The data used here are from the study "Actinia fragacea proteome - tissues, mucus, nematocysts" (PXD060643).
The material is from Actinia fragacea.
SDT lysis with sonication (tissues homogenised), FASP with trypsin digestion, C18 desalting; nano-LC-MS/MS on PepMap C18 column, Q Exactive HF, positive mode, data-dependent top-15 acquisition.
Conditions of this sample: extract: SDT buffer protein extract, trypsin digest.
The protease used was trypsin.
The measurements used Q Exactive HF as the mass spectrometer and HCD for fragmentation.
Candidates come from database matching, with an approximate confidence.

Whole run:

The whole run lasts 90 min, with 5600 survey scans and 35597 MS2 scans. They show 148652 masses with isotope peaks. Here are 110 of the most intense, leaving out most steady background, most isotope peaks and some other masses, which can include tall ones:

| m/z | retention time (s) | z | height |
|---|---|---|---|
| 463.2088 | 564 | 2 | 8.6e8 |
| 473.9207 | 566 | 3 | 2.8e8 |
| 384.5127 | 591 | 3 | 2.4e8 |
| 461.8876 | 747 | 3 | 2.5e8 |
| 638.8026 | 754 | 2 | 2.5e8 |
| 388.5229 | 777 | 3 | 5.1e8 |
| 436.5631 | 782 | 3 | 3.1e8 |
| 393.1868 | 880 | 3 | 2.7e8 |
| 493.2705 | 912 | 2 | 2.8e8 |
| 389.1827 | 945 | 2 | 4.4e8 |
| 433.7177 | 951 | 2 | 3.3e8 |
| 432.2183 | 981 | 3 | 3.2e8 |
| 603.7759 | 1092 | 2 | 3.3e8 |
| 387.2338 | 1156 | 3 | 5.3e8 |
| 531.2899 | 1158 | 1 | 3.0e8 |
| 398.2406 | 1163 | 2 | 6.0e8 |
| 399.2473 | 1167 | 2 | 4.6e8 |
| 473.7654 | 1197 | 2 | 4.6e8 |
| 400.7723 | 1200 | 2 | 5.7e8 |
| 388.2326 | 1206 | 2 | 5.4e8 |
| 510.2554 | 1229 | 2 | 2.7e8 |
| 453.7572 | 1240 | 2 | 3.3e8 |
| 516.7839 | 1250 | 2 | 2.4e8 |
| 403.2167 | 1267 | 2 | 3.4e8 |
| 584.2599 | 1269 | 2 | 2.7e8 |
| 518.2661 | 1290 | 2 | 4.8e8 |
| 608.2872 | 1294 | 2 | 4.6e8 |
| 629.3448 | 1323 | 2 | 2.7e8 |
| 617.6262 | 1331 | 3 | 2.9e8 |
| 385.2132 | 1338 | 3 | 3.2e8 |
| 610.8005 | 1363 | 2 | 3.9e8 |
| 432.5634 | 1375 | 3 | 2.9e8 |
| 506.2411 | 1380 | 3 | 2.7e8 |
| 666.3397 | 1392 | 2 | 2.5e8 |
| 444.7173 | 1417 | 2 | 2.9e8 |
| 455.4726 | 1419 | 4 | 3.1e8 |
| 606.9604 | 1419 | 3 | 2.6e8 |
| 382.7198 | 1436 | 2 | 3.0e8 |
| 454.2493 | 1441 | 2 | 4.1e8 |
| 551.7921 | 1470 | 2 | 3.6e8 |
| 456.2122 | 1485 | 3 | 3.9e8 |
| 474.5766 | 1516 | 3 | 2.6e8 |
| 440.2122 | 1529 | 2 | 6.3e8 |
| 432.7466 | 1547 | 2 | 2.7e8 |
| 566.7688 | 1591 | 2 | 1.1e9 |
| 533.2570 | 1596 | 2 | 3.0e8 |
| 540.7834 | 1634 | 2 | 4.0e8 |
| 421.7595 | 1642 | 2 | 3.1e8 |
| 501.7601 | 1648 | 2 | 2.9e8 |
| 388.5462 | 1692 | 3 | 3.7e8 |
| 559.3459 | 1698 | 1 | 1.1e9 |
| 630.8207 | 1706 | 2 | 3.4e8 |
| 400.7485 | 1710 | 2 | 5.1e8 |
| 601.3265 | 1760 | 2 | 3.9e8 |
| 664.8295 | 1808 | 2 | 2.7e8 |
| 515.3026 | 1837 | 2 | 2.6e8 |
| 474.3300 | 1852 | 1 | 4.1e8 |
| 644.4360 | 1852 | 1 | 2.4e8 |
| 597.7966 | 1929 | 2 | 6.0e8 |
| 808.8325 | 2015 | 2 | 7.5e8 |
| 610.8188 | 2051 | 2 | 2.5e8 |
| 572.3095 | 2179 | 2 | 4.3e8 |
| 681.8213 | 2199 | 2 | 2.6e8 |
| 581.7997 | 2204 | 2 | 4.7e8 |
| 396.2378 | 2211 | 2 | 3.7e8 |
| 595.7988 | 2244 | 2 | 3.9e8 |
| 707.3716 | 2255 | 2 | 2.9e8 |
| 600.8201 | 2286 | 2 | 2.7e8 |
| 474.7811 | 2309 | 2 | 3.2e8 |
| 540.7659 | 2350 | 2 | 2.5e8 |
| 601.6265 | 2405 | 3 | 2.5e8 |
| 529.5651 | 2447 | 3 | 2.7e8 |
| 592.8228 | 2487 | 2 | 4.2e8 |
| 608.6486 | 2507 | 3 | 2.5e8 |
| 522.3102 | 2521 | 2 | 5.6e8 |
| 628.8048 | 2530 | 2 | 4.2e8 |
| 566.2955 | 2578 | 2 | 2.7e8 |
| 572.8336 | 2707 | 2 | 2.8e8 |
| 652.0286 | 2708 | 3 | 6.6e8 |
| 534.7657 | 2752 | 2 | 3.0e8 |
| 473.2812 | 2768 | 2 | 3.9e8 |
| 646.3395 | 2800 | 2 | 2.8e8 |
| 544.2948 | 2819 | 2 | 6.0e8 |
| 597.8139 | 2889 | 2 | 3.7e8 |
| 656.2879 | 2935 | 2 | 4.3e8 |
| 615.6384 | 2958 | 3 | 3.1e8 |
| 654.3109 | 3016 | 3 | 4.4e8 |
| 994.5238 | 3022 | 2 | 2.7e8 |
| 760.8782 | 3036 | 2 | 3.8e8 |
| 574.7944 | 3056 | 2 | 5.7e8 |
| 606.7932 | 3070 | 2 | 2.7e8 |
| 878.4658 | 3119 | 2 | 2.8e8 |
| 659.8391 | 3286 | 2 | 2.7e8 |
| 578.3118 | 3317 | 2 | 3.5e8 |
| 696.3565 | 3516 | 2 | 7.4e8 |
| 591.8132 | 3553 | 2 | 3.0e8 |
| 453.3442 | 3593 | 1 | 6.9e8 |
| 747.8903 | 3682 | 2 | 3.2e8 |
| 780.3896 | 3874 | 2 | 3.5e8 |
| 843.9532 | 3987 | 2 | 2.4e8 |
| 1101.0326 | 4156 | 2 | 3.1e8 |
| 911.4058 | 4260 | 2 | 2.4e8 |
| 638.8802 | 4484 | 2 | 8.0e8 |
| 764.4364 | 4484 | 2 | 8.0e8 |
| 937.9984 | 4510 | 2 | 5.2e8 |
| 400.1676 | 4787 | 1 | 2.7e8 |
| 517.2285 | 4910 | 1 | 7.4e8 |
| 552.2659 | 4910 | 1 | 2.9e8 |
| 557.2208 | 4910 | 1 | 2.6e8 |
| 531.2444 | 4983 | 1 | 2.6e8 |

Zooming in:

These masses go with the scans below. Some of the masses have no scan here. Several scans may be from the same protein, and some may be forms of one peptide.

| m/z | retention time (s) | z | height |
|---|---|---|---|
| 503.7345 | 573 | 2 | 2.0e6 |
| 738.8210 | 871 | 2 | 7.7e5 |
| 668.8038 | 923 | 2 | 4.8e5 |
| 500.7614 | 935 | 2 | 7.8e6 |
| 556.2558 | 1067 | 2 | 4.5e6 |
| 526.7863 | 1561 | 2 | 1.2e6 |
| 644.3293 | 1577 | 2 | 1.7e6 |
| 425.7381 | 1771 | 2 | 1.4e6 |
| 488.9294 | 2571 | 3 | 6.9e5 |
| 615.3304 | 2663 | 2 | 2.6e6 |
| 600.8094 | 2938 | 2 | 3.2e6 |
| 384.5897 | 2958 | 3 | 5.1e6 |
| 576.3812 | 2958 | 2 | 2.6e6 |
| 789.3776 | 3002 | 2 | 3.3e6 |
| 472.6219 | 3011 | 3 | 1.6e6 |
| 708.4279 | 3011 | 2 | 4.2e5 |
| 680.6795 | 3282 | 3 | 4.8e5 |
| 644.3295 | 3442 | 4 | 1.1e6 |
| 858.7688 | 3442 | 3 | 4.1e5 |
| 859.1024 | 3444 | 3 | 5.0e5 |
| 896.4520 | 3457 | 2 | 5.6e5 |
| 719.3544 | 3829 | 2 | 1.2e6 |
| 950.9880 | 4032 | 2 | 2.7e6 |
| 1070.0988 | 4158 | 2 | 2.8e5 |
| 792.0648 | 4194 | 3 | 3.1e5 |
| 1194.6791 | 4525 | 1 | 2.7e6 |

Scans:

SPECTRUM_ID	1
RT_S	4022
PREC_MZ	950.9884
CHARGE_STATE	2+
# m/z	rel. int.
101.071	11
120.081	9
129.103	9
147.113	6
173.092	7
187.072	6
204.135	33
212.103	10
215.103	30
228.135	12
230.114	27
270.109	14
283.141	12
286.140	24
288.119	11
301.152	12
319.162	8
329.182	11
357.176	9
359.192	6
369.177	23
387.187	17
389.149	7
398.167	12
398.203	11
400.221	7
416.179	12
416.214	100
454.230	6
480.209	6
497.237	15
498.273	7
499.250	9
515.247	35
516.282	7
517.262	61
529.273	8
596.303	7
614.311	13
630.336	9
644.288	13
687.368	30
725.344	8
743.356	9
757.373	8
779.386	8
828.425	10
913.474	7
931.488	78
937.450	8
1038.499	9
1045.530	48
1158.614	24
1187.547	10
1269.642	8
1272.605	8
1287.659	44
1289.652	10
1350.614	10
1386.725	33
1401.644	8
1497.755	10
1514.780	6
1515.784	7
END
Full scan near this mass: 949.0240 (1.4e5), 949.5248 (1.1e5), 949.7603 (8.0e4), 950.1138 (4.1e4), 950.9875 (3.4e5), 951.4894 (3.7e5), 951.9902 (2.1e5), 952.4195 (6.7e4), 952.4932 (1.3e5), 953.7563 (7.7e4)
Marked peaks:
imm Q: 101.07
imm F: 120.08
y1-H2O: 129.10
y1: 147.11
internal-AT: 173.09
internal-DA: 187.07
y2: 204.14
internal-NP: 212.10
b2: 215.10
internal-QV: 228.14
internal-TQ: 230.11
internal-PDG: 270.11
b3: 286.14
internal-DAT: 288.12
y3-H2O: 301.15
y3: 319.16
internal-TQV: 329.18
internal-QVE: 357.18
a4: 359.19
b4-H2O: 369.18
b4: 387.19
y4-H2O: 398.20
internal-ATQV: 400.22
internal-DATQ: 416.18
y4: 416.21
internal-EINP: 454.23
b5-H2O: 497.24
y5-H2O: 499.25
b5: 515.25
internal-PFGLT: 516.28
y5: 517.26
b6-H2O: 596.30
b6: 614.31
y7: 687.37
b7-H2O: 725.34
b7: 743.36
y9-H2O: 913.47
y9: 931.49
y10: 1045.53
y11: 1158.61
y12-H2O: 1269.64
y12: 1287.66
y13: 1386.73
y14-NH3: 1497.76
y14: 1514.78
y14+i: 1515.78
Best hit: VDATQVEINPFGLTPDGK
Estimated probability: 99%
Other possibilities: none
Source protein: Succinate--CoA ligase [GDP-forming] subunit beta, mitochondrial (LOC116305138, A0A6P8IUW5, Actinia tenebrosa)

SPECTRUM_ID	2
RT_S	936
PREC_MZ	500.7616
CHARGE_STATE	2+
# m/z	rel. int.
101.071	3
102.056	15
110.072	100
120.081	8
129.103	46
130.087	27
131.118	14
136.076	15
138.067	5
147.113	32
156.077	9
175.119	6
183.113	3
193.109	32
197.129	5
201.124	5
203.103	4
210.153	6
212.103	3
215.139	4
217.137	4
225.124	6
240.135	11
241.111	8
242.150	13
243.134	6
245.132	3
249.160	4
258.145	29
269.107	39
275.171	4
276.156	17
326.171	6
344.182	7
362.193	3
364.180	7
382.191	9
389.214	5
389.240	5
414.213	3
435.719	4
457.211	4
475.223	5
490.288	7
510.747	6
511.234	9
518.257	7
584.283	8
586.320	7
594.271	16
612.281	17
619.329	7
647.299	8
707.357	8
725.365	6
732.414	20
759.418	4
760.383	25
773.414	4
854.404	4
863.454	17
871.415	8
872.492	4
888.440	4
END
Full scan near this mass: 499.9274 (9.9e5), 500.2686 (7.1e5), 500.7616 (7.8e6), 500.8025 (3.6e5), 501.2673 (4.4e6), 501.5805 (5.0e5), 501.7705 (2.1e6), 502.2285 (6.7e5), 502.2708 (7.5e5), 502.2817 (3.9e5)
Marked peaks:
imm E: 102.06
imm H: 110.07
y1-H2O: 129.10
y1-NH3: 130.09
y1: 147.11
internal-TI-H2O: 197.13
internal-TI: 215.14
internal-MI-CO: 217.14
internal-IE-H2O: 225.12
a2: 241.11
internal-IE: 243.13
internal-MI: 245.13
y2-H2O: 258.15
b2: 269.11
y2: 276.16
internal-IET-H2O: 326.17
internal-IET: 344.18
b3-H2O: 364.18
b3: 382.19
y3: 389.24
internal-MIET: 475.22
y4: 490.29
b4: 511.23
a5: 584.28
b5-H2O: 594.27
b5: 612.28
y5: 619.33
b6-H2O: 707.36
b6: 725.37
y6: 732.41
b7: 854.40
y7: 863.45
Best hit: HMIETIEK
Estimated probability: 99%
Other possibilities: none
Source protein: ATP synthase F1 subunit epsilon (LOC116298165, A0A6P8I3I4, Actinia tenebrosa)

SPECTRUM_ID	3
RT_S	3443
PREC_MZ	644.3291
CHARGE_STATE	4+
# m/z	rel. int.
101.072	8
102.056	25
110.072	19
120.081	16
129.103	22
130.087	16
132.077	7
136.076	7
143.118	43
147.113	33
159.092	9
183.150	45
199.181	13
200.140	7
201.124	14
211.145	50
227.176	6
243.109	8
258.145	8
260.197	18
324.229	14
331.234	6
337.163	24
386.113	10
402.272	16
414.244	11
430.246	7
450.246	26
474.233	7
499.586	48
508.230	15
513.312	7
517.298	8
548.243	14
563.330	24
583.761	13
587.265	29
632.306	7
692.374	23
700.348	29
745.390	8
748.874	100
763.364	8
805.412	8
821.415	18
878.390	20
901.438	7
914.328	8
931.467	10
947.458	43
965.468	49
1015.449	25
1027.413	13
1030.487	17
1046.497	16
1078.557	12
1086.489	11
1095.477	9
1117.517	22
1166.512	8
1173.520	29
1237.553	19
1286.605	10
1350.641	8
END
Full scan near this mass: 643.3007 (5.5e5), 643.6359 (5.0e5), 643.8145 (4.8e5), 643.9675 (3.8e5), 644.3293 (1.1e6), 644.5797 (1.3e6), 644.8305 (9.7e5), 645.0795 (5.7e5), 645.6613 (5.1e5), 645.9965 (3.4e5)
Marked peaks:
imm Q: 101.07
imm E: 102.06
imm H: 110.07
y1-H2O: 129.10
y1-NH3: 130.09
y1: 147.11
internal-LP-CO: 183.15
internal-LL-CO: 199.18
internal-IS: 201.12
internal-LP: 211.15
internal-LL: 227.18
internal-SGL: 258.15
y2: 260.20
internal-LPL: 324.23
y3: 331.23
b3: 337.16
y4: 402.27
b4: 450.25
b9-H2O²⁺: 474.23
y14³⁺: 499.59
y9²⁺: 508.23
y5: 517.30
b5: 563.33
y11²⁺: 587.27
b6: 692.37
y13²⁺: 700.35
y14²⁺: 748.87
y7: 763.36
y15²⁺: 805.41
b7: 821.42
y8: 878.39
b9-H2O: 947.46
b9: 965.47
y9: 1015.45
b10: 1078.56
y10: 1086.49
y11: 1173.52
y12: 1286.61
Best hit: AQHLLEESGLPLISAHDMDDAAIK
Estimated probability: 99%
Other possibilities: none
Source protein: Succinate--CoA ligase [GDP-forming] subunit beta, mitochondrial (LOC116305138, A0A6P8IUW5, Actinia tenebrosa)

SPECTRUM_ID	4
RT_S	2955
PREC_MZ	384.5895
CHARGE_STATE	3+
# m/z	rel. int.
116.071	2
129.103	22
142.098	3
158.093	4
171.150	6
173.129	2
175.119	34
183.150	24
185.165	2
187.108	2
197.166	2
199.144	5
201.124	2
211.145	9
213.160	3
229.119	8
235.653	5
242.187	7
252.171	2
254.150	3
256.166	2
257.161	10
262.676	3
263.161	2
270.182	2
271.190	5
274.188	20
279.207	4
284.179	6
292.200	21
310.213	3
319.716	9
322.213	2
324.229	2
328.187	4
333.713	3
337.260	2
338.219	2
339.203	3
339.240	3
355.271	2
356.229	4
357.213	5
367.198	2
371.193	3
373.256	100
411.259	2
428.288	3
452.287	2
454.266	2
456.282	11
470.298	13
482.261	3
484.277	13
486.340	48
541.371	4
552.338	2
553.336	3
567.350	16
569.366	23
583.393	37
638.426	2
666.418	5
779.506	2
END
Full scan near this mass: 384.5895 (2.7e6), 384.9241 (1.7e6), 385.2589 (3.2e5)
Marked peaks:
y1-NH3: 158.09
internal-VV-CO: 171.15
y1: 175.12
internal-PI-CO: 183.15
internal-IV-CO: 185.17
internal-VV: 199.14
internal-LD-CO: 201.12
internal-PI: 211.15
internal-IV: 213.16
internal-LD: 229.12
b4²⁺: 235.65
b2: 242.19
y2-NH3: 257.16
y2: 274.19
y5²⁺: 292.20
internal-VPI: 310.21
internal-LDV: 328.19
b6²⁺: 333.71
b3-H2O: 337.26
b3: 355.27
y3-NH3: 356.23
internal-KLD: 357.21
y3: 373.26
b4-H2O: 452.29
internal-KLDV: 456.28
b4: 470.30
y4: 486.34
a5: 541.37
b5-NH3: 552.34
b5: 569.37
y5: 583.39
a6: 638.43
b6: 666.42
b7: 779.51
Best hit: LKLDVPIVVR
Estimated probability: 98%
Other possibilities: none
Source protein: Succinate--CoA ligase [GDP-forming] subunit beta, mitochondrial (LOC116305138, A0A6P8IUW5, Actinia tenebrosa)

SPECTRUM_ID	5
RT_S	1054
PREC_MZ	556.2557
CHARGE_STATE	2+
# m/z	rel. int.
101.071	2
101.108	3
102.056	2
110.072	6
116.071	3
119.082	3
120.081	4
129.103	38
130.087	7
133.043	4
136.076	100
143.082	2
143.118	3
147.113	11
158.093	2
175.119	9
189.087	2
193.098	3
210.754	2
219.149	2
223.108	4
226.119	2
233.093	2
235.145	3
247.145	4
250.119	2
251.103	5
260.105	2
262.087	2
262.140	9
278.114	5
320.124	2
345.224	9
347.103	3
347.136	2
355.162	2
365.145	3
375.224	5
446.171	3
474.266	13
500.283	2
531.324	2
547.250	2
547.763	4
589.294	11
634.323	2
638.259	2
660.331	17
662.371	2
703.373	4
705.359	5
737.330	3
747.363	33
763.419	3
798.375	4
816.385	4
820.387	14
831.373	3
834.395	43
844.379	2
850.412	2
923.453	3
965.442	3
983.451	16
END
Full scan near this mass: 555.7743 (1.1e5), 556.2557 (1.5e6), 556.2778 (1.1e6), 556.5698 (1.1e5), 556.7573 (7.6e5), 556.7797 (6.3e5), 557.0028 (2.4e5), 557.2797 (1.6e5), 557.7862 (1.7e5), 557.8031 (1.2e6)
Marked peaks:
imm E: 102.06
imm Y: 136.08
y1-NH3: 158.09
y1: 175.12
internal-YS-CO: 223.11
internal-YS-H2O: 233.09
a3: 250.12
internal-YS: 251.10
b3-H2O: 260.11
b3: 278.11
y3: 345.22
b4-H2O: 347.14
b4: 365.15
y4: 474.27
precursor-H2O²⁺: 547.25
y5: 589.29
y6: 660.33
y7: 747.36
y8-H2O: 816.39
y8: 834.40
Best hit: GGYSSADEGIR
Estimated probability: 99%
Other possibilities: none
Source protein: Uncharacterized protein LOC116290008 (LOC116290008, A0A6P8H8T6, Actinia tenebrosa)

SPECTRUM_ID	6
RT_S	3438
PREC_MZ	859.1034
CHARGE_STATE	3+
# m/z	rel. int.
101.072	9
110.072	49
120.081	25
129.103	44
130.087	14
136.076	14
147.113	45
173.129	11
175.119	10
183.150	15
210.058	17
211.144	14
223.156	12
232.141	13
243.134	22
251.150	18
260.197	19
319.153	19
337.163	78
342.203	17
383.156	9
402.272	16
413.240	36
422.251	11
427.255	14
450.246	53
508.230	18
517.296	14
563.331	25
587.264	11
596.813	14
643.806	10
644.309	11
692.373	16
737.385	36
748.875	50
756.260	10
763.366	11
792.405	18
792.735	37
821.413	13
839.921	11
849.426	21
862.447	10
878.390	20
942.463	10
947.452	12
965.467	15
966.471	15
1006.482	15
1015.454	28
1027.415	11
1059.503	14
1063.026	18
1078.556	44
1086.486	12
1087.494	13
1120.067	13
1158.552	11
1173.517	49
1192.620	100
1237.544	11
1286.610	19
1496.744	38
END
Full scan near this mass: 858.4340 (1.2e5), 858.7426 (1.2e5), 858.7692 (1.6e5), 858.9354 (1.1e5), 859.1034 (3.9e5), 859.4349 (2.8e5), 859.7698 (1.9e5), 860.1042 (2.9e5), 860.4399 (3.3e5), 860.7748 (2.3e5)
Marked peaks:
imm Q: 101.07
imm H: 110.07
y1-H2O: 129.10
y1-NH3: 130.09
y1: 147.11
internal-LP-CO: 183.15
internal-LP: 211.14
internal-HL-CO: 223.16
internal-LE: 243.13
internal-HL: 251.15
y2: 260.20
b3-H2O: 319.15
b3: 337.16
y4: 402.27
a4: 422.25
b4: 450.25
y9²⁺: 508.23
y5: 517.30
b5: 563.33
y11²⁺: 587.26
y12²⁺: 643.81
y12²⁺+i: 644.31
b6: 692.37
y14²⁺: 748.88
y7: 763.37
y22³⁺: 792.41
y22³⁺+i: 792.74
b7: 821.41
y8: 878.39
b9-H2O: 947.45
b9: 965.47
b9+i: 966.47
y19²⁺: 1006.48
y9: 1015.45
y20²⁺: 1063.03
b10: 1078.56
y10: 1086.49
y10+i: 1087.49
y11: 1173.52
y12: 1286.61
y14: 1496.74
Best hit: AQHLLEESGLPLISAHDMDDAAIK via the M+1 peak
Estimated probability: 99%
Other possibilities: none
Source protein: Succinate--CoA ligase [GDP-forming] subunit beta, mitochondrial (LOC116305138, A0A6P8IUW5, Actinia tenebrosa)

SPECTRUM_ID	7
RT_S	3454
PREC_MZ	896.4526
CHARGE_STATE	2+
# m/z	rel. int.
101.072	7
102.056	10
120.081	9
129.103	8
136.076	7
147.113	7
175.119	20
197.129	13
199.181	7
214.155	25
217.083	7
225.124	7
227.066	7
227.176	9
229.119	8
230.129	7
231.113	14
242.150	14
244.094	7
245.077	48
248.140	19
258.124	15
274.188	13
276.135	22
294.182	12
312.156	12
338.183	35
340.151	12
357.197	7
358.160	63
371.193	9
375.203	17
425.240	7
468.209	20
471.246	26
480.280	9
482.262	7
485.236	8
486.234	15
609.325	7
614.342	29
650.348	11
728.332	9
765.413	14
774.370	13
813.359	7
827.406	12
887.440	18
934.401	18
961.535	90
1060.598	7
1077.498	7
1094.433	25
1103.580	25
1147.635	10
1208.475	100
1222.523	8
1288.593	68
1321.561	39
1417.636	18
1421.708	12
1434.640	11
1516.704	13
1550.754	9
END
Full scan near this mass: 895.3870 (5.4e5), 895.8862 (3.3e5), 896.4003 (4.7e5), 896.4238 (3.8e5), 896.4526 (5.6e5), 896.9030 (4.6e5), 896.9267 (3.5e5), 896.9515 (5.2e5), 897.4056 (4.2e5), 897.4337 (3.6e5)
Marked peaks:
a1: 101.07
imm E: 102.06
imm F: 120.08
y1-H2O: 129.10
y1: 147.11
a2: 214.16
b2-NH3: 225.12
b2: 242.15
internal-EGG: 244.09
y2: 294.18
b3: 371.19
b5-NH3: 468.21
y4: 480.28
internal-PVGVE: 482.26
b5: 485.24
y5: 609.33
y7: 765.41
b8-H2O: 813.36
precursor-H2O²⁺: 887.44
y9: 961.54
y10: 1060.60
y11: 1147.64
y14: 1421.71
y15: 1550.75
Best hit: QLEGGC(cam)SVPVGVESVFK
Estimated probability: 99%
Other possibilities: none
Source protein: hydroxymethylbilane synthase (LOC116295972, A0A6P8HTS0, Actinia tenebrosa)
Likely co-fragmented peptide: EDILINC(cam)C(cam)C(cam)PGWVR, charge 2, m/z 896.40; its peaks: y1 175.12, b2 245.08, y2 274.19, b3 358.16, b4 471.25, y5 614.34, y6 774.37, y7 934.40, y8 1094.43, y9 1208.48, y10 1321.56, y11 1434.64

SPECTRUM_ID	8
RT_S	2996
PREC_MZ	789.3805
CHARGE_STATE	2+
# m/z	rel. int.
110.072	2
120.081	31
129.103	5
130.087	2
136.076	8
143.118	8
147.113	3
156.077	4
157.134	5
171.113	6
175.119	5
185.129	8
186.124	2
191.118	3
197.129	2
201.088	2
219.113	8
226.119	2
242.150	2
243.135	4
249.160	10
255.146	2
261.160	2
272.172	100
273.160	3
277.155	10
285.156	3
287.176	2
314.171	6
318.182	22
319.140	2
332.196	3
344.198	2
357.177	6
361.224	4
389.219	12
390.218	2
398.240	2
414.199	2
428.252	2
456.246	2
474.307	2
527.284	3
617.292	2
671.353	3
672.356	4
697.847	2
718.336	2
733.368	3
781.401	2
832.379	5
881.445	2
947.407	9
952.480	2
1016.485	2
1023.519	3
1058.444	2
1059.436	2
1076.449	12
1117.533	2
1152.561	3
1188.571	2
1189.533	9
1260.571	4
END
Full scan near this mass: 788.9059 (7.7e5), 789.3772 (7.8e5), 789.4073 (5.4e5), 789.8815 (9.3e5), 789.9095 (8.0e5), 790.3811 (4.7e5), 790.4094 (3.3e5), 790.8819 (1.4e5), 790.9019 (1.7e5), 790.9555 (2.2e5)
Marked peaks:
imm F: 120.08
a2: 143.12
internal-AL-CO: 157.13
b2: 171.11
y1: 175.12
internal-AL: 185.13
internal-FA-CO: 191.12
internal-FA: 219.11
internal-LE: 243.14
y2-NH3: 255.15
internal-IF: 261.16
y2: 272.17
internal-ALE: 314.17
b3: 318.18
internal-IFA: 332.20
a4: 361.22
b4: 389.22
y5: 617.29
y6: 718.34
y7: 832.38
y8: 947.41
y9-H2O: 1058.44
y9: 1076.45
y10: 1189.53
y11: 1260.57
Best hit: GIFALEDNTETDPR
Estimated probability: 99%
Other possibilities: none
Source protein: Succinate--CoA ligase [GDP-forming] subunit beta, mitochondrial (LOC116305138, A0A6P8IUW5, Actinia tenebrosa)

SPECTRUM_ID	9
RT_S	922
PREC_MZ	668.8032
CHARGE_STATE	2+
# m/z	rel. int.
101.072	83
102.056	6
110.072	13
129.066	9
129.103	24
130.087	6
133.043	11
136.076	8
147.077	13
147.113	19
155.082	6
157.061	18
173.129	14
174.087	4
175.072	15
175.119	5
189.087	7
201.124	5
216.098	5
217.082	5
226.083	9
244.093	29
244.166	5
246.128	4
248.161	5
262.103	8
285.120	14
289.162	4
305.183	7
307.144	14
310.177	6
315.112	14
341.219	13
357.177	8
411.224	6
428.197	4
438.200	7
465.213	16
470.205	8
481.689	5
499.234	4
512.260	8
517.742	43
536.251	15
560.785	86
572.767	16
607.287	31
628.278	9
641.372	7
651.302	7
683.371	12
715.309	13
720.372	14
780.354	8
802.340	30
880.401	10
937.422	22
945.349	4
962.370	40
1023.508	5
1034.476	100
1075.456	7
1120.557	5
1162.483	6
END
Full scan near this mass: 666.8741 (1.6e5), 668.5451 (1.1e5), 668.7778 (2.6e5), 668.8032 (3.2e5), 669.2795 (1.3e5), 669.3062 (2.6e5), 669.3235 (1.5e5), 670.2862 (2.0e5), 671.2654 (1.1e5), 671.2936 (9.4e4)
Marked peaks:
imm Q: 101.07
y1-H2O: 129.10
y1-NH3: 130.09
imm C(cam): 133.04
a2: 147.08
y1: 147.11
b2-H2O: 157.06
b2: 175.07
y2: 248.16
b3-H2O: 285.12
y3: 305.18
internal-PGC(cam): 315.11
internal-PGC(cam)I: 428.20
y4: 465.21
internal-PGC(cam)IA: 499.23
y10²⁺: 517.74
y5: 536.25
y11-H2O²⁺: 572.77
y6: 607.29
y7: 720.37
y8: 880.40
y9: 937.42
y10: 1034.48
Best hit: SSQPGC(cam)IAAC(cam)GTK
Estimated probability: 99%
Other possibilities: none
Source protein: Uncharacterized protein LOC116290008 (LOC116290008, A0A6P8H8T6, Actinia tenebrosa)

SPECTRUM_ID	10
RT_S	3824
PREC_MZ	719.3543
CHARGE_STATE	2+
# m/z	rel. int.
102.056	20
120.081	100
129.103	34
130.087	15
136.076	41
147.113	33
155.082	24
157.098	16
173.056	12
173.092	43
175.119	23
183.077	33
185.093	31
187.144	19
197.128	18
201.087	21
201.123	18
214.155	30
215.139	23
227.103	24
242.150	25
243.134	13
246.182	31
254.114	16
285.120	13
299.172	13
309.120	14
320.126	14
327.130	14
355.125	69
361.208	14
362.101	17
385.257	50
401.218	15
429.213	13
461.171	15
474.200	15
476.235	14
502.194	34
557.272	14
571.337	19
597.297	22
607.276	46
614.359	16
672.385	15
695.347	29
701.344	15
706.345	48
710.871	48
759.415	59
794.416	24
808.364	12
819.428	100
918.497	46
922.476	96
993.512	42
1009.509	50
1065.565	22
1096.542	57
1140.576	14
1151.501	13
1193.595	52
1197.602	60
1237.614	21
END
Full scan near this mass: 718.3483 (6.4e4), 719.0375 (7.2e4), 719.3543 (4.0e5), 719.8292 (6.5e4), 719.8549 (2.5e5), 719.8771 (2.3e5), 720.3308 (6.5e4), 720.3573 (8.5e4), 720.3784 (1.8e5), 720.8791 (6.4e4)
Marked peaks:
a1: 102.06
imm F: 120.08
y1-H2O: 129.10
y1-NH3: 130.09
y1: 147.11
a2: 173.09
b2-H2O: 183.08
b2: 201.09
y2: 246.18
internal-GDF: 320.13
b4-H2O: 355.13
y3: 361.21
internal-MDD: 362.10
internal-VMDD: 461.17
y4: 476.24
b5-H2O: 502.19
y5: 607.28
y6: 706.35
y7: 819.43
y8: 918.50
y9: 1065.57
y11: 1237.61
Best hit: EAGDFVLVMDDVK
Estimated probability: 99%
Other possibilities: none
Source protein: Uncharacterized protein LOC116292502 (LOC116292502, A0A6P8HH17, Actinia tenebrosa)

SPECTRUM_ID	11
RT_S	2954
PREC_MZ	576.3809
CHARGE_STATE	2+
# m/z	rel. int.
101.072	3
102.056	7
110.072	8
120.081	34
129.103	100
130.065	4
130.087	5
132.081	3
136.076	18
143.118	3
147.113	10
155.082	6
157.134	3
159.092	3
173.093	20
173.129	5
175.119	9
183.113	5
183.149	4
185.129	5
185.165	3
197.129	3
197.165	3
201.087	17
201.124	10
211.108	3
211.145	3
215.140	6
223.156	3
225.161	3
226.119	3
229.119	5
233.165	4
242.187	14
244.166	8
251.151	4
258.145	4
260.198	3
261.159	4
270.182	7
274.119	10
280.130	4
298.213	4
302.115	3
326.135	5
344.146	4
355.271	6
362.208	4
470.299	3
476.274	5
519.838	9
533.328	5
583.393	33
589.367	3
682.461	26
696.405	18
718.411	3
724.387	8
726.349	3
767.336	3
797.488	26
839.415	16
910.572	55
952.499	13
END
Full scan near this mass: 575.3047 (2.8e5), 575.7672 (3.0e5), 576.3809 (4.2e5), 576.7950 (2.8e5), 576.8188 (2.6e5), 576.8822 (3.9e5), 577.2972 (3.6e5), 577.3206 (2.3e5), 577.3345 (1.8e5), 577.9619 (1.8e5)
The same neutral mass as scan 4, in a different charge state and at about the same time. Shared peaks include that scan's b2, b3, b4, y1 and y5.
Marked peaks:
y1: 175.12
b2-NH3: 225.16
b2: 242.19
b3: 355.27
b4: 470.30
y9²⁺: 519.84
y5: 583.39
y6: 682.46
y7: 797.49
y8: 910.57
Best hit: LKLDVPIVVR
Estimated probability: 99%
Other possibilities: none
Source protein: Succinate--CoA ligase [GDP-forming] subunit beta, mitochondrial (LOC116305138, A0A6P8IUW5, Actinia tenebrosa)

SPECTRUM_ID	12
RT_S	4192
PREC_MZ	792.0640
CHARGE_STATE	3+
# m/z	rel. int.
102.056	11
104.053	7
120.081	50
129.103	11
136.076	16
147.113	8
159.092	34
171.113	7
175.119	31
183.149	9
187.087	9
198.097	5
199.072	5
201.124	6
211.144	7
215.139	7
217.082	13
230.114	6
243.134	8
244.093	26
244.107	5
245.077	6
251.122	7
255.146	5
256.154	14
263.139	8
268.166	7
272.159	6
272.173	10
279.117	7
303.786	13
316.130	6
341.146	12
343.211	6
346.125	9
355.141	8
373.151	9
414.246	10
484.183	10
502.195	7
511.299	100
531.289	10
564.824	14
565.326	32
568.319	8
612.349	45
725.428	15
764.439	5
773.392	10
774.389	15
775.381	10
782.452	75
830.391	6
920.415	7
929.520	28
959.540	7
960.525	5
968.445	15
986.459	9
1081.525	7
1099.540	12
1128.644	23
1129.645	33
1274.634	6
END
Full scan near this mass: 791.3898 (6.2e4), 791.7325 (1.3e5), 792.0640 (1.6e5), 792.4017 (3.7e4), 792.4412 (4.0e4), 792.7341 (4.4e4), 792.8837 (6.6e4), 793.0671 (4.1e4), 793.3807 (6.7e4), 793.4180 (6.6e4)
Marked peaks:
a1: 102.06
imm F: 120.08
imm W: 159.09
internal-GL: 171.11
y1: 175.12
internal-TD-H2O: 199.07
internal-IT: 215.14
internal-TD: 217.08
internal-EL: 243.13
internal-GW: 244.11
internal-DE: 245.08
y2-NH3: 255.15
y5²⁺: 256.15
internal-GLT: 272.16
y2: 272.17
internal-WE: 316.13
y3: 343.21
internal-TDE: 346.13
b3-H2O: 355.14
b3: 373.15
y4: 414.25
b4-H2O: 484.18
b4: 502.20
y5: 511.30
y6: 612.35
y7: 725.43
y8-H2O: 764.44
y8: 782.45
y9: 929.52
b8-H2O: 968.45
b8: 986.46
b9-H2O: 1081.53
b9: 1099.54
y12: 1274.63
Best hit: EGWELNKEITDEFGLTPAAPR via the M+1 peak
Estimated probability: 99%
Other possibilities: none
Source protein: Uncharacterized protein LOC116290008 (LOC116290008, A0A6P8H8T6, Actinia tenebrosa)

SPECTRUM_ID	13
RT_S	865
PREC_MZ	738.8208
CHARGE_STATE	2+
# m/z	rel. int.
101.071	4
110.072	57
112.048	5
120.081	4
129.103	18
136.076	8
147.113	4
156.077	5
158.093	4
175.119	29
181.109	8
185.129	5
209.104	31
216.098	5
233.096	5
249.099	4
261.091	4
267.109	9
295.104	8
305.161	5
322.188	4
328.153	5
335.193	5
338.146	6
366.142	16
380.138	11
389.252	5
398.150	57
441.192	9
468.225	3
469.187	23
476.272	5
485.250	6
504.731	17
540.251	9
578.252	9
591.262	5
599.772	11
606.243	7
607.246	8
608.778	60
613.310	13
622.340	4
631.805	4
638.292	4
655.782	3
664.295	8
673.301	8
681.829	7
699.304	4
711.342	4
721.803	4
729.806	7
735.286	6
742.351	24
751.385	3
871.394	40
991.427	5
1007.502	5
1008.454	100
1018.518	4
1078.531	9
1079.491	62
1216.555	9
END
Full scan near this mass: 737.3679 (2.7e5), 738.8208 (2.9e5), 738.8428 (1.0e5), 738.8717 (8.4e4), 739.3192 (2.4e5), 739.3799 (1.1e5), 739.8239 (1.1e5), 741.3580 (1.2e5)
Marked peaks:
imm Q: 101.07
imm H: 110.07
imm F: 120.08
imm Y: 136.08
y1-NH3: 158.09
y1: 175.12
internal-HA-CO: 181.11
internal-HA: 209.10
a2: 233.10
internal-EH-H2O: 249.10
b2: 261.09
internal-EH: 267.11
y2-NH3: 305.16
y2: 322.19
internal-EHA: 338.15
b3-H2O: 380.14
b3: 398.15
a4: 441.19
y3-NH3: 468.23
b4: 469.19
y3: 485.25
y7²⁺: 504.73
y8²⁺: 540.25
a5: 578.25
y9-H2O²⁺: 599.77
b5: 606.24
y9²⁺: 608.78
y4: 613.31
y10-H2O²⁺: 664.30
y10²⁺: 673.30
b6: 735.29
y5: 742.35
y6: 871.39
y7-NH3: 991.43
y7: 1008.45
y8: 1079.49
y9: 1216.56
Best hit: MEHAHEEQYFR
Estimated probability: 99%
Other possibilities: none
Source protein: ATP synthase F1 subunit epsilon (LOC116298165, A0A6P8I3I4, Actinia tenebrosa)

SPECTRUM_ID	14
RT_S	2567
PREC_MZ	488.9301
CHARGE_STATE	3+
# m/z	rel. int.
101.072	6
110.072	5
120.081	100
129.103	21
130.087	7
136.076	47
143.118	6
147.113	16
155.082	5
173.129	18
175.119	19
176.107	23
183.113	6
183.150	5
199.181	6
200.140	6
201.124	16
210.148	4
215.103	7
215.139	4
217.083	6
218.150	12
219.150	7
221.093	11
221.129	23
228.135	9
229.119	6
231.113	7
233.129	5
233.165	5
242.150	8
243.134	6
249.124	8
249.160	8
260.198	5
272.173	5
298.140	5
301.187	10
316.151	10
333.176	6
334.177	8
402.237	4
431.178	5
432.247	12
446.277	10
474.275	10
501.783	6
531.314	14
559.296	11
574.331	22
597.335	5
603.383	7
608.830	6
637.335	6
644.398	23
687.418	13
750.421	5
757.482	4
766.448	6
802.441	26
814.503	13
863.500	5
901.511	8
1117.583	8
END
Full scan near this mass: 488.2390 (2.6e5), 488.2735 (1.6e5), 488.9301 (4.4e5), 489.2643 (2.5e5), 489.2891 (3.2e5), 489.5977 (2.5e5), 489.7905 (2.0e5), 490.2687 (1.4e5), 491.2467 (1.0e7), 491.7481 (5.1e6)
Marked peaks:
imm F: 120.08
y1: 175.12
a2: 221.13
b2-H2O: 231.11
b2: 249.12
internal-TVD-H2O: 298.14
internal-TVD: 316.15
internal-DTVD: 431.18
y9²⁺: 501.78
y10²⁺: 559.30
y5: 574.33
y11²⁺: 608.83
y6: 687.42
y7: 802.44
y8: 901.51
y10: 1117.58
Best hit: FTVDTVDIGKVDR
Estimated probability: 99%
Other possibilities: none
Source protein: Uncharacterized protein LOC116290008 (LOC116290008, A0A6P8H8T6, Actinia tenebrosa)

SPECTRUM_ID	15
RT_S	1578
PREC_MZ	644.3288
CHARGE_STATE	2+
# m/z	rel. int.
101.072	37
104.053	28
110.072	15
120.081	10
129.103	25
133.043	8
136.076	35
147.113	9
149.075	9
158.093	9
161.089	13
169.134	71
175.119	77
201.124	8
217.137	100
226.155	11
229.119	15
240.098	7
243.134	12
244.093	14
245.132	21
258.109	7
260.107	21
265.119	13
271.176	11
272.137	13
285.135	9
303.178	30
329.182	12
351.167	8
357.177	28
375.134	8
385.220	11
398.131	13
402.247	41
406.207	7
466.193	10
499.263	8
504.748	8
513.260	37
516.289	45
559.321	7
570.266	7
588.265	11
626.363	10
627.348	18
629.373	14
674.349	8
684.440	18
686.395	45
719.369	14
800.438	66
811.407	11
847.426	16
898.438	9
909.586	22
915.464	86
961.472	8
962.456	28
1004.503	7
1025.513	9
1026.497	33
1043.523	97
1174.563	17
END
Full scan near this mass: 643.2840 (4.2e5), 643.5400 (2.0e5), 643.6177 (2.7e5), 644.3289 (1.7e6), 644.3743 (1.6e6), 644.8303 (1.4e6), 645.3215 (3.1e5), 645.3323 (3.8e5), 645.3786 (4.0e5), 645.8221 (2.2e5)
Marked peaks:
imm Q: 101.07
imm M: 104.05
y1-NH3: 158.09
y1: 175.12
a2: 217.14
internal-QD: 244.09
b2: 245.13
internal-MQ: 260.11
y2: 303.18
internal-MQD: 375.13
y3-NH3: 385.22
y3: 402.25
y4-NH3: 499.26
y9-H2O²⁺: 513.26
y4: 516.29
y5: 629.37
y6: 686.40
y7: 800.44
y8-NH3: 898.44
y8: 915.46
y9-H2O: 1025.51
y9-NH3: 1026.50
y9: 1043.52
y10: 1174.56
Best hit: IMQDNGLNVQR
Estimated probability: 99%
Other possibilities: none
Source protein: Succinate--CoA ligase [GDP-forming] subunit beta, mitochondrial (LOC116305138, A0A6P8IUW5, Actinia tenebrosa)

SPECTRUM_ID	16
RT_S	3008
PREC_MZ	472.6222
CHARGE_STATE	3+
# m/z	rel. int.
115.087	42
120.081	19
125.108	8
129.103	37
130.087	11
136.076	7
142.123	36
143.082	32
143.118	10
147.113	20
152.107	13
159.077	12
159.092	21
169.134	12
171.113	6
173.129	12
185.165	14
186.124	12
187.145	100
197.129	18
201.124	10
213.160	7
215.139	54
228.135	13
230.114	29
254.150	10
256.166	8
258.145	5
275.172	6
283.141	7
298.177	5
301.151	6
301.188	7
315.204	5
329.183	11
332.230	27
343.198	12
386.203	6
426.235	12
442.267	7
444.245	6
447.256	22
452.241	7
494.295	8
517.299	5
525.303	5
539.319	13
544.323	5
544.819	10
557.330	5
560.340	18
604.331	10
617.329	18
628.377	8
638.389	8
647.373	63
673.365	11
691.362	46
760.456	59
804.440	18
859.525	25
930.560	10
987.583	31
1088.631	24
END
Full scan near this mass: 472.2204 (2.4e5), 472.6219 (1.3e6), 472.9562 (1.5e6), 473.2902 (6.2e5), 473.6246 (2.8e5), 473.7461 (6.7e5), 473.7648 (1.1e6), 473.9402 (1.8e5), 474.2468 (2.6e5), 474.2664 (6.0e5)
Marked peaks:
y1-H2O: 129.10
y1-NH3: 130.09
internal-AV-CO: 143.12
y1: 147.11
internal-TG: 159.08
internal-AV: 171.11
internal-LS-CO: 173.13
internal-VL-CO: 185.17
internal-GK: 186.12
a2: 187.15
b2-H2O: 197.13
internal-LS: 201.12
internal-VL: 213.16
b2: 215.14
internal-GAV: 228.14
internal-TGA: 230.11
internal-DGK: 301.15
y3-NH3: 315.20
internal-TGAV: 329.18
y3: 332.23
internal-LTGA: 343.20
y4: 447.26
y10²⁺: 494.30
b6-H2O: 539.32
y11²⁺: 544.82
b6: 557.33
y5: 560.34
b7-H2O: 638.39
y6: 647.37
y7: 760.46
y8: 859.53
y9: 930.56
y10: 987.58
y11: 1088.63
Best hit: LTLTGAVLSLDGKK
Estimated probability: 99%
Other possibilities: none
Source protein: hydroxymethylbilane synthase (LOC116295972, A0A6P8HTS0, Actinia tenebrosa)

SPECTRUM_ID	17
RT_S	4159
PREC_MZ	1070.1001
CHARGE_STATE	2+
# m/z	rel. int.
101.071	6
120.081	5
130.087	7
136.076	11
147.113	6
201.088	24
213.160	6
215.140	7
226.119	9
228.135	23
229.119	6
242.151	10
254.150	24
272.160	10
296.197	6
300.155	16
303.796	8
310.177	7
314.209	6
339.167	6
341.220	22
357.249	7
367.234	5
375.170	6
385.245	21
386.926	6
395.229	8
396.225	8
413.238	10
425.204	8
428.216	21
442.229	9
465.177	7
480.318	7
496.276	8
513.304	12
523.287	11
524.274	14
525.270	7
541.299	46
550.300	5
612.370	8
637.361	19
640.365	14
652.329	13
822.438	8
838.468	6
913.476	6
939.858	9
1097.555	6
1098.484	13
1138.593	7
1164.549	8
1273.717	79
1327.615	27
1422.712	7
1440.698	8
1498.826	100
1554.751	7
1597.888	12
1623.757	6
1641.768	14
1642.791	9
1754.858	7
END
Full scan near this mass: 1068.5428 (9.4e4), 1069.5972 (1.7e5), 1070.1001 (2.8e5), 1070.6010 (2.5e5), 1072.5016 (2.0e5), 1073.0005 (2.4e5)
Marked peaks:
imm Q: 101.07
y1-NH3: 130.09
imm Y: 136.08
y1: 147.11
b2: 201.09
internal-LV: 213.16
internal-IT: 215.14
internal-PQ: 226.12
internal-VQ: 228.14
internal-EV: 229.12
internal-QL: 242.15
a3: 272.16
b3: 300.16
internal-VQL: 341.22
b4: 428.22
a5: 513.30
b5-H2O: 523.29
b5-NH3: 524.27
b5: 541.30
internal-PPLQN: 550.30
a6: 612.37
y11²⁺: 637.36
b6: 640.37
y7: 838.47
y11: 1273.72
y13: 1498.83
y14: 1597.89
Best hit: AEVQLVPQPPLQNYSITLK via the M+1 peak
Estimated probability: 90%
Other possibilities: none
Source protein: Uncharacterized protein LOC116290008 (LOC116290008, A0A6P8H8T6, Actinia tenebrosa)

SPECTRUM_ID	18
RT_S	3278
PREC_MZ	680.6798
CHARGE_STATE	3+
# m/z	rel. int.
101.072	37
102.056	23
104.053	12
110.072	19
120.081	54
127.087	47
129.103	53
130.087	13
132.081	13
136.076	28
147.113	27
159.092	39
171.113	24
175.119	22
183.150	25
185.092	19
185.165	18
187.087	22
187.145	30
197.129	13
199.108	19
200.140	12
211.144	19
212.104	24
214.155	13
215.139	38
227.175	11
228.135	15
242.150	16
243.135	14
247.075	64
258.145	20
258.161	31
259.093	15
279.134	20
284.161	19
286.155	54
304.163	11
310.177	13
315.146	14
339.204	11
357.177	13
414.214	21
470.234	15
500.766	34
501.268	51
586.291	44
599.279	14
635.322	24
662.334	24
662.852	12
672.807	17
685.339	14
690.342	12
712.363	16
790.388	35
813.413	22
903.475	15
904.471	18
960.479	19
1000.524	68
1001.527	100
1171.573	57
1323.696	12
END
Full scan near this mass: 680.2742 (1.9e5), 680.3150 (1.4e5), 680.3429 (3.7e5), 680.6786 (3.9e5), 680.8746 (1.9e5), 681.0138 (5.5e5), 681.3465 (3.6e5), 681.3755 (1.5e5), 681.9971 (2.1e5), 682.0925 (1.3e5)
Marked peaks:
imm Q: 101.07
imm E: 102.06
imm H: 110.07
imm F: 120.08
y1-H2O: 129.10
y1-NH3: 130.09
y1: 147.11
imm W: 159.09
y2-H2O: 258.15
a2: 258.16
b2: 286.16
b3: 414.21
y4: 470.23
y10²⁺: 586.29
y5: 599.28
y12²⁺: 685.34
y6: 712.36
y7: 813.41
y8: 960.48
y10: 1171.57
Best hit: VWQLGSPTPNFTLEGHEK
Estimated probability: 99%
Other possibilities: none
Source protein: Coatomer subunit beta' (LOC116298777, A0A6P8I3Q1, Actinia tenebrosa)

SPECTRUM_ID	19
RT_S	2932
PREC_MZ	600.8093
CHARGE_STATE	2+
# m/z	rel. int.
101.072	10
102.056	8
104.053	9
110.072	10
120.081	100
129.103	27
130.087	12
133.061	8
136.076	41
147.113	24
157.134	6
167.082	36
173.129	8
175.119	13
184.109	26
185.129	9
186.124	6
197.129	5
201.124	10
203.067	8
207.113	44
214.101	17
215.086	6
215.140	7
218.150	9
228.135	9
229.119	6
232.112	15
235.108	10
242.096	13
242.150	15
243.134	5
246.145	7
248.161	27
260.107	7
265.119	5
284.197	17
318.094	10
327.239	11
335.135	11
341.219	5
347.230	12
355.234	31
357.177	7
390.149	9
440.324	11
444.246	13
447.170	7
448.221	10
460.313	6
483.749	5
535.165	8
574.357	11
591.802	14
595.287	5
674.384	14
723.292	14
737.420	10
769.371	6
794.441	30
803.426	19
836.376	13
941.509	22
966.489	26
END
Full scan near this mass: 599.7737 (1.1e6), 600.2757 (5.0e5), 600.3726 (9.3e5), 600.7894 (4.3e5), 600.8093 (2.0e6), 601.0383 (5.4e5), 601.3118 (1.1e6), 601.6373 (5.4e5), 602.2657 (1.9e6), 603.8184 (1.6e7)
Marked peaks:
a1: 101.07
imm M: 104.05
imm F: 120.08
y1-H2O: 129.10
y1-NH3: 130.09
imm Y: 136.08
y1: 147.11
internal-VT-CO: 173.13
internal-VT: 201.12
internal-NL: 228.14
a2: 232.11
b2-H2O: 242.10
y2: 248.16
b2: 260.11
internal-GYN: 335.14
y3: 347.23
b3-NH3: 390.15
b4-NH3: 447.17
internal-GYNL: 448.22
y4: 460.31
y5: 574.36
precursor-H2O²⁺: 591.80
b6-H2O: 723.29
y6: 737.42
y7: 794.44
b7-H2O: 836.38
y8: 941.51
Best hit: QMFGYNLVTK
Estimated probability: 99%
Other possibilities: none
Source protein: Succinate--CoA ligase [GDP-forming] subunit beta, mitochondrial (LOC116305138, A0A6P8IUW5, Actinia tenebrosa)

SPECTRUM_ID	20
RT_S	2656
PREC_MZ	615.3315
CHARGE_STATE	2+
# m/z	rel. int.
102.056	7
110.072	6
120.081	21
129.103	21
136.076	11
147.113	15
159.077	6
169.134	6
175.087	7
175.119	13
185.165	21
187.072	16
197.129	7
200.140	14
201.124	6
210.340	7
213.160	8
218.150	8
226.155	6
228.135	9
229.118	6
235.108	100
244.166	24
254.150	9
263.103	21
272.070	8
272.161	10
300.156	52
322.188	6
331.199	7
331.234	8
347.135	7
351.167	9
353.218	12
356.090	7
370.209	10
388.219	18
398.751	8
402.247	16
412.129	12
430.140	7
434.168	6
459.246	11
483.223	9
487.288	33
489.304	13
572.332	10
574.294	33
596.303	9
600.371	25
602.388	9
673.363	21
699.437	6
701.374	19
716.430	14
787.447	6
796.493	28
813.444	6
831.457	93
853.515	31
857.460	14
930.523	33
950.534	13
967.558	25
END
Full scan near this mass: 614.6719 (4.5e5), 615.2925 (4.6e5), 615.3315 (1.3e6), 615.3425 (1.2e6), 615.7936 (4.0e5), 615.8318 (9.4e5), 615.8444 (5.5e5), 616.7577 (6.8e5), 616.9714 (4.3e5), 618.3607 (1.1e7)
Marked peaks:
imm F: 120.08
y1-H2O: 129.10
y1: 147.11
y2-H2O: 226.16
a2: 235.11
y2: 244.17
internal-GPV: 254.15
b2: 263.10
y3: 331.20
y4-H2O: 370.21
y4: 388.22
y8²⁺: 398.75
b4: 434.17
y5: 487.29
y6: 600.37
y7: 699.44
y8: 796.49
y9: 853.52
y10-NH3: 950.53
y10: 967.56
Best hit: DFNGPVIVGSPK
Estimated probability: 99%
Other possibilities: none
Source protein: Succinate--CoA ligase [GDP-forming] subunit beta, mitochondrial (LOC116305138, A0A6P8IUW5, Actinia tenebrosa)
Likely co-fragmented peptide: ADLVNNLGTIAK, charge 2, m/z 614.85; its peaks: b2 187.07, y2 218.15, b3 300.16, y3 331.23, y5 489.30, y6 602.39, y7 716.43

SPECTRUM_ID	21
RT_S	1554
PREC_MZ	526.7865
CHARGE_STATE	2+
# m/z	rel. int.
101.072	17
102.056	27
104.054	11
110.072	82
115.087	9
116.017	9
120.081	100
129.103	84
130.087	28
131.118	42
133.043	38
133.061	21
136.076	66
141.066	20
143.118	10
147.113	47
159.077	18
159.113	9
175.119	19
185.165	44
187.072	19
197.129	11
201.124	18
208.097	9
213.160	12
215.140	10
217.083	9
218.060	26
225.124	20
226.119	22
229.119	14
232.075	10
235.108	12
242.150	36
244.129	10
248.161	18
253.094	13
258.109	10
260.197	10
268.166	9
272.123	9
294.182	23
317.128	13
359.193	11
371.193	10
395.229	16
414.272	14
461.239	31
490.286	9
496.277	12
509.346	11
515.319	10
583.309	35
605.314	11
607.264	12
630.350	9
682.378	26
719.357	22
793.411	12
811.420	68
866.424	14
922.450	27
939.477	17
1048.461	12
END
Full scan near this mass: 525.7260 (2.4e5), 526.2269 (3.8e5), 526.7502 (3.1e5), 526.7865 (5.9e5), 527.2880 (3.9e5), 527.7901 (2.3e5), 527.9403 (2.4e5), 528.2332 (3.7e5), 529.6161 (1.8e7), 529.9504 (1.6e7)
Marked peaks:
imm Q: 101.07
imm E: 102.06
imm F: 120.08
y1-H2O: 129.10
y1-NH3: 130.09
y1: 147.11
b2-NH3: 225.12
b2: 242.15
y2: 294.18
b3: 371.19
y3: 395.23
y8-H2O²⁺: 461.24
y4: 496.28
y5: 583.31
y6: 682.38
y7-H2O: 793.41
y7: 811.42
y8-NH3: 922.45
y8: 939.48
Best hit: IQEVSTTFK
Estimated probability: 99%
Other possibilities: none
Source protein: Uncharacterized protein LOC116292502 (LOC116292502, A0A6P8HH17, Actinia tenebrosa)

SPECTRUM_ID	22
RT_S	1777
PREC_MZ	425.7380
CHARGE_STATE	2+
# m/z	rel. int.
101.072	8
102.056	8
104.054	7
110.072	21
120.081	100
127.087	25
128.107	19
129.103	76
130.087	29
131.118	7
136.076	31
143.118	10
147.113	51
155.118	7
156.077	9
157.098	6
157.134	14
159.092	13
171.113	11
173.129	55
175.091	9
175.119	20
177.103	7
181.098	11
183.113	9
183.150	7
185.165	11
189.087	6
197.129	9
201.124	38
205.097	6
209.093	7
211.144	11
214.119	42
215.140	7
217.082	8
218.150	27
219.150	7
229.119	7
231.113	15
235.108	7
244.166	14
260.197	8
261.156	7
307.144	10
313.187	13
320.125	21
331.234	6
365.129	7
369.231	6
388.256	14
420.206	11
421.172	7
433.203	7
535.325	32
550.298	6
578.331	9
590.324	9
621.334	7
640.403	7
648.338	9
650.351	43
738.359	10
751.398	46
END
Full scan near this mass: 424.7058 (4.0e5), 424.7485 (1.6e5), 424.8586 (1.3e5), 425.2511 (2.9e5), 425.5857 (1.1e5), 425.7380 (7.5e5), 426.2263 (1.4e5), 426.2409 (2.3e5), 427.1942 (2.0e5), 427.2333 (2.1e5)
Marked peaks:
imm F: 120.08
y1-H2O: 129.10
y1-NH3: 130.09
internal-GL-CO: 143.12
y1: 147.11
internal-GL: 171.11
a2: 173.13
internal-FG-CO: 177.10
b2-H2O: 183.11
internal-TD-CO: 189.09
b2: 201.12
internal-FG: 205.10
internal-TD: 217.08
y2: 218.15
internal-DFG: 320.13
y3: 331.23
y4: 388.26
internal-TDFG: 421.17
y5: 535.33
y6: 650.35
y7: 751.40
Best hit: VTDFGLAK
Estimated probability: 99%
Other possibilities: none
Source protein: Uncharacterized protein LOC116292502 (LOC116292502, A0A6P8HH17, Actinia tenebrosa)

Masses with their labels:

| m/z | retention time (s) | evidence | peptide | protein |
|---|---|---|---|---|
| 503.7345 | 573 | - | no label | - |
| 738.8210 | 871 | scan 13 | MEHAHEEQYFR | ATP synthase F1 subunit epsilon (A0A6P8I3I4) |
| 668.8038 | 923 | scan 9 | SSQPGC(cam)IAAC(cam)GTK | Uncharacterized protein LOC116290008 (A0A6P8H8T6) |
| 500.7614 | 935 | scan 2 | HMIETIEK | ATP synthase F1 subunit epsilon (A0A6P8I3I4) |
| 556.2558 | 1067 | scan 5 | GGYSSADEGIR | Uncharacterized protein LOC116290008 (A0A6P8H8T6) |
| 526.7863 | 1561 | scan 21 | IQEVSTTFK | Uncharacterized protein LOC116292502 (A0A6P8HH17) |
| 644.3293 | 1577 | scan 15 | IMQDNGLNVQR | Succinate--CoA ligase [GDP-forming] subunit beta, mitochondrial (A0A6P8IUW5) |
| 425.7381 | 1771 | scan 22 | VTDFGLAK | Uncharacterized protein LOC116292502 (A0A6P8HH17) |
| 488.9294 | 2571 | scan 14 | FTVDTVDIGKVDR | Uncharacterized protein LOC116290008 (A0A6P8H8T6) |
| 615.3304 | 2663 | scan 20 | DFNGPVIVGSPK | Succinate--CoA ligase [GDP-forming] subunit beta, mitochondrial (A0A6P8IUW5) |
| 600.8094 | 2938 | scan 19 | QMFGYNLVTK | Succinate--CoA ligase [GDP-forming] subunit beta, mitochondrial (A0A6P8IUW5) |
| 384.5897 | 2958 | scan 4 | LKLDVPIVVR | Succinate--CoA ligase [GDP-forming] subunit beta, mitochondrial (A0A6P8IUW5) |
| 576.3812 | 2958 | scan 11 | LKLDVPIVVR | Succinate--CoA ligase [GDP-forming] subunit beta, mitochondrial (A0A6P8IUW5) |
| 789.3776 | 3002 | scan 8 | GIFALEDNTETDPR | Succinate--CoA ligase [GDP-forming] subunit beta, mitochondrial (A0A6P8IUW5) |
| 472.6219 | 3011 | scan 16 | LTLTGAVLSLDGKK | hydroxymethylbilane synthase (A0A6P8HTS0) |
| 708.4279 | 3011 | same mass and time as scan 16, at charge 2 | LTLTGAVLSLDGKK | hydroxymethylbilane synthase (A0A6P8HTS0) |
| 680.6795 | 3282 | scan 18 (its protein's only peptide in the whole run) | VWQLGSPTPNFTLEGHEK | Coatomer subunit beta' (A0A6P8I3Q1) (rests on one peptide) |
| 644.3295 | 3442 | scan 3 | AQHLLEESGLPLISAHDMDDAAIK | Succinate--CoA ligase [GDP-forming] subunit beta, mitochondrial (A0A6P8IUW5) |
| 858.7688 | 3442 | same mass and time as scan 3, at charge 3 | AQHLLEESGLPLISAHDMDDAAIK | Succinate--CoA ligase [GDP-forming] subunit beta, mitochondrial (A0A6P8IUW5) |
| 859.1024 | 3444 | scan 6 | AQHLLEESGLPLISAHDMDDAAIK via the M+1 peak | Succinate--CoA ligase [GDP-forming] subunit beta, mitochondrial (A0A6P8IUW5) |
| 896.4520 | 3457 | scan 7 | QLEGGC(cam)SVPVGVESVFK | hydroxymethylbilane synthase (A0A6P8HTS0) |
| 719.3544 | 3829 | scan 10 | EAGDFVLVMDDVK | Uncharacterized protein LOC116292502 (A0A6P8HH17) |
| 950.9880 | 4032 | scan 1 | VDATQVEINPFGLTPDGK | Succinate--CoA ligase [GDP-forming] subunit beta, mitochondrial (A0A6P8IUW5) |
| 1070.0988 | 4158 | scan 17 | AEVQLVPQPPLQNYSITLK via the M+1 peak | Uncharacterized protein LOC116290008 (A0A6P8H8T6) |
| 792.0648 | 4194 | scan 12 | EGWELNKEITDEFGLTPAAPR via the M+1 peak | Uncharacterized protein LOC116290008 (A0A6P8H8T6) |
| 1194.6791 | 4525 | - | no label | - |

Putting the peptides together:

- Scans 1, 3, 4, 6, 8, 11, 15, 19 and 20: 7 peptides of Succinate--CoA ligase [GDP-forming] subunit beta, mitochondrial (LOC116305138, A0A6P8IUW5, Actinia tenebrosa). These scans cover residues 52-62, 123-132, 165-176, 239-256, 276-289, 387-396 and 405-428 of its 435 residues.
- Scans 2 and 13: 2 peptides of ATP synthase F1 subunit epsilon (LOC116298165, A0A6P8I3I4, Actinia tenebrosa). These scans cover residues 60-70 and 86-93 of its 129 residues.
- Scans 5, 9, 12, 14 and 17: 5 peptides of Uncharacterized protein LOC116290008 (LOC116290008, A0A6P8H8T6, Actinia tenebrosa). These scans cover residues 110-120, 251-263, 1016-1034, 1403-1415 and 1620-1640 of its 1753 residues.
- Scans 7 and 16: 2 peptides of hydroxymethylbilane synthase (LOC116295972, A0A6P8HTS0, Actinia tenebrosa). These scans cover residues 247-263 and 267-280 of its 354 residues.
- Scans 10, 21 and 22: 3 peptides of Uncharacterized protein LOC116292502 (LOC116292502, A0A6P8HH17, Actinia tenebrosa). These scans cover residues 13-20, 141-149 and 424-436 of its 507 residues.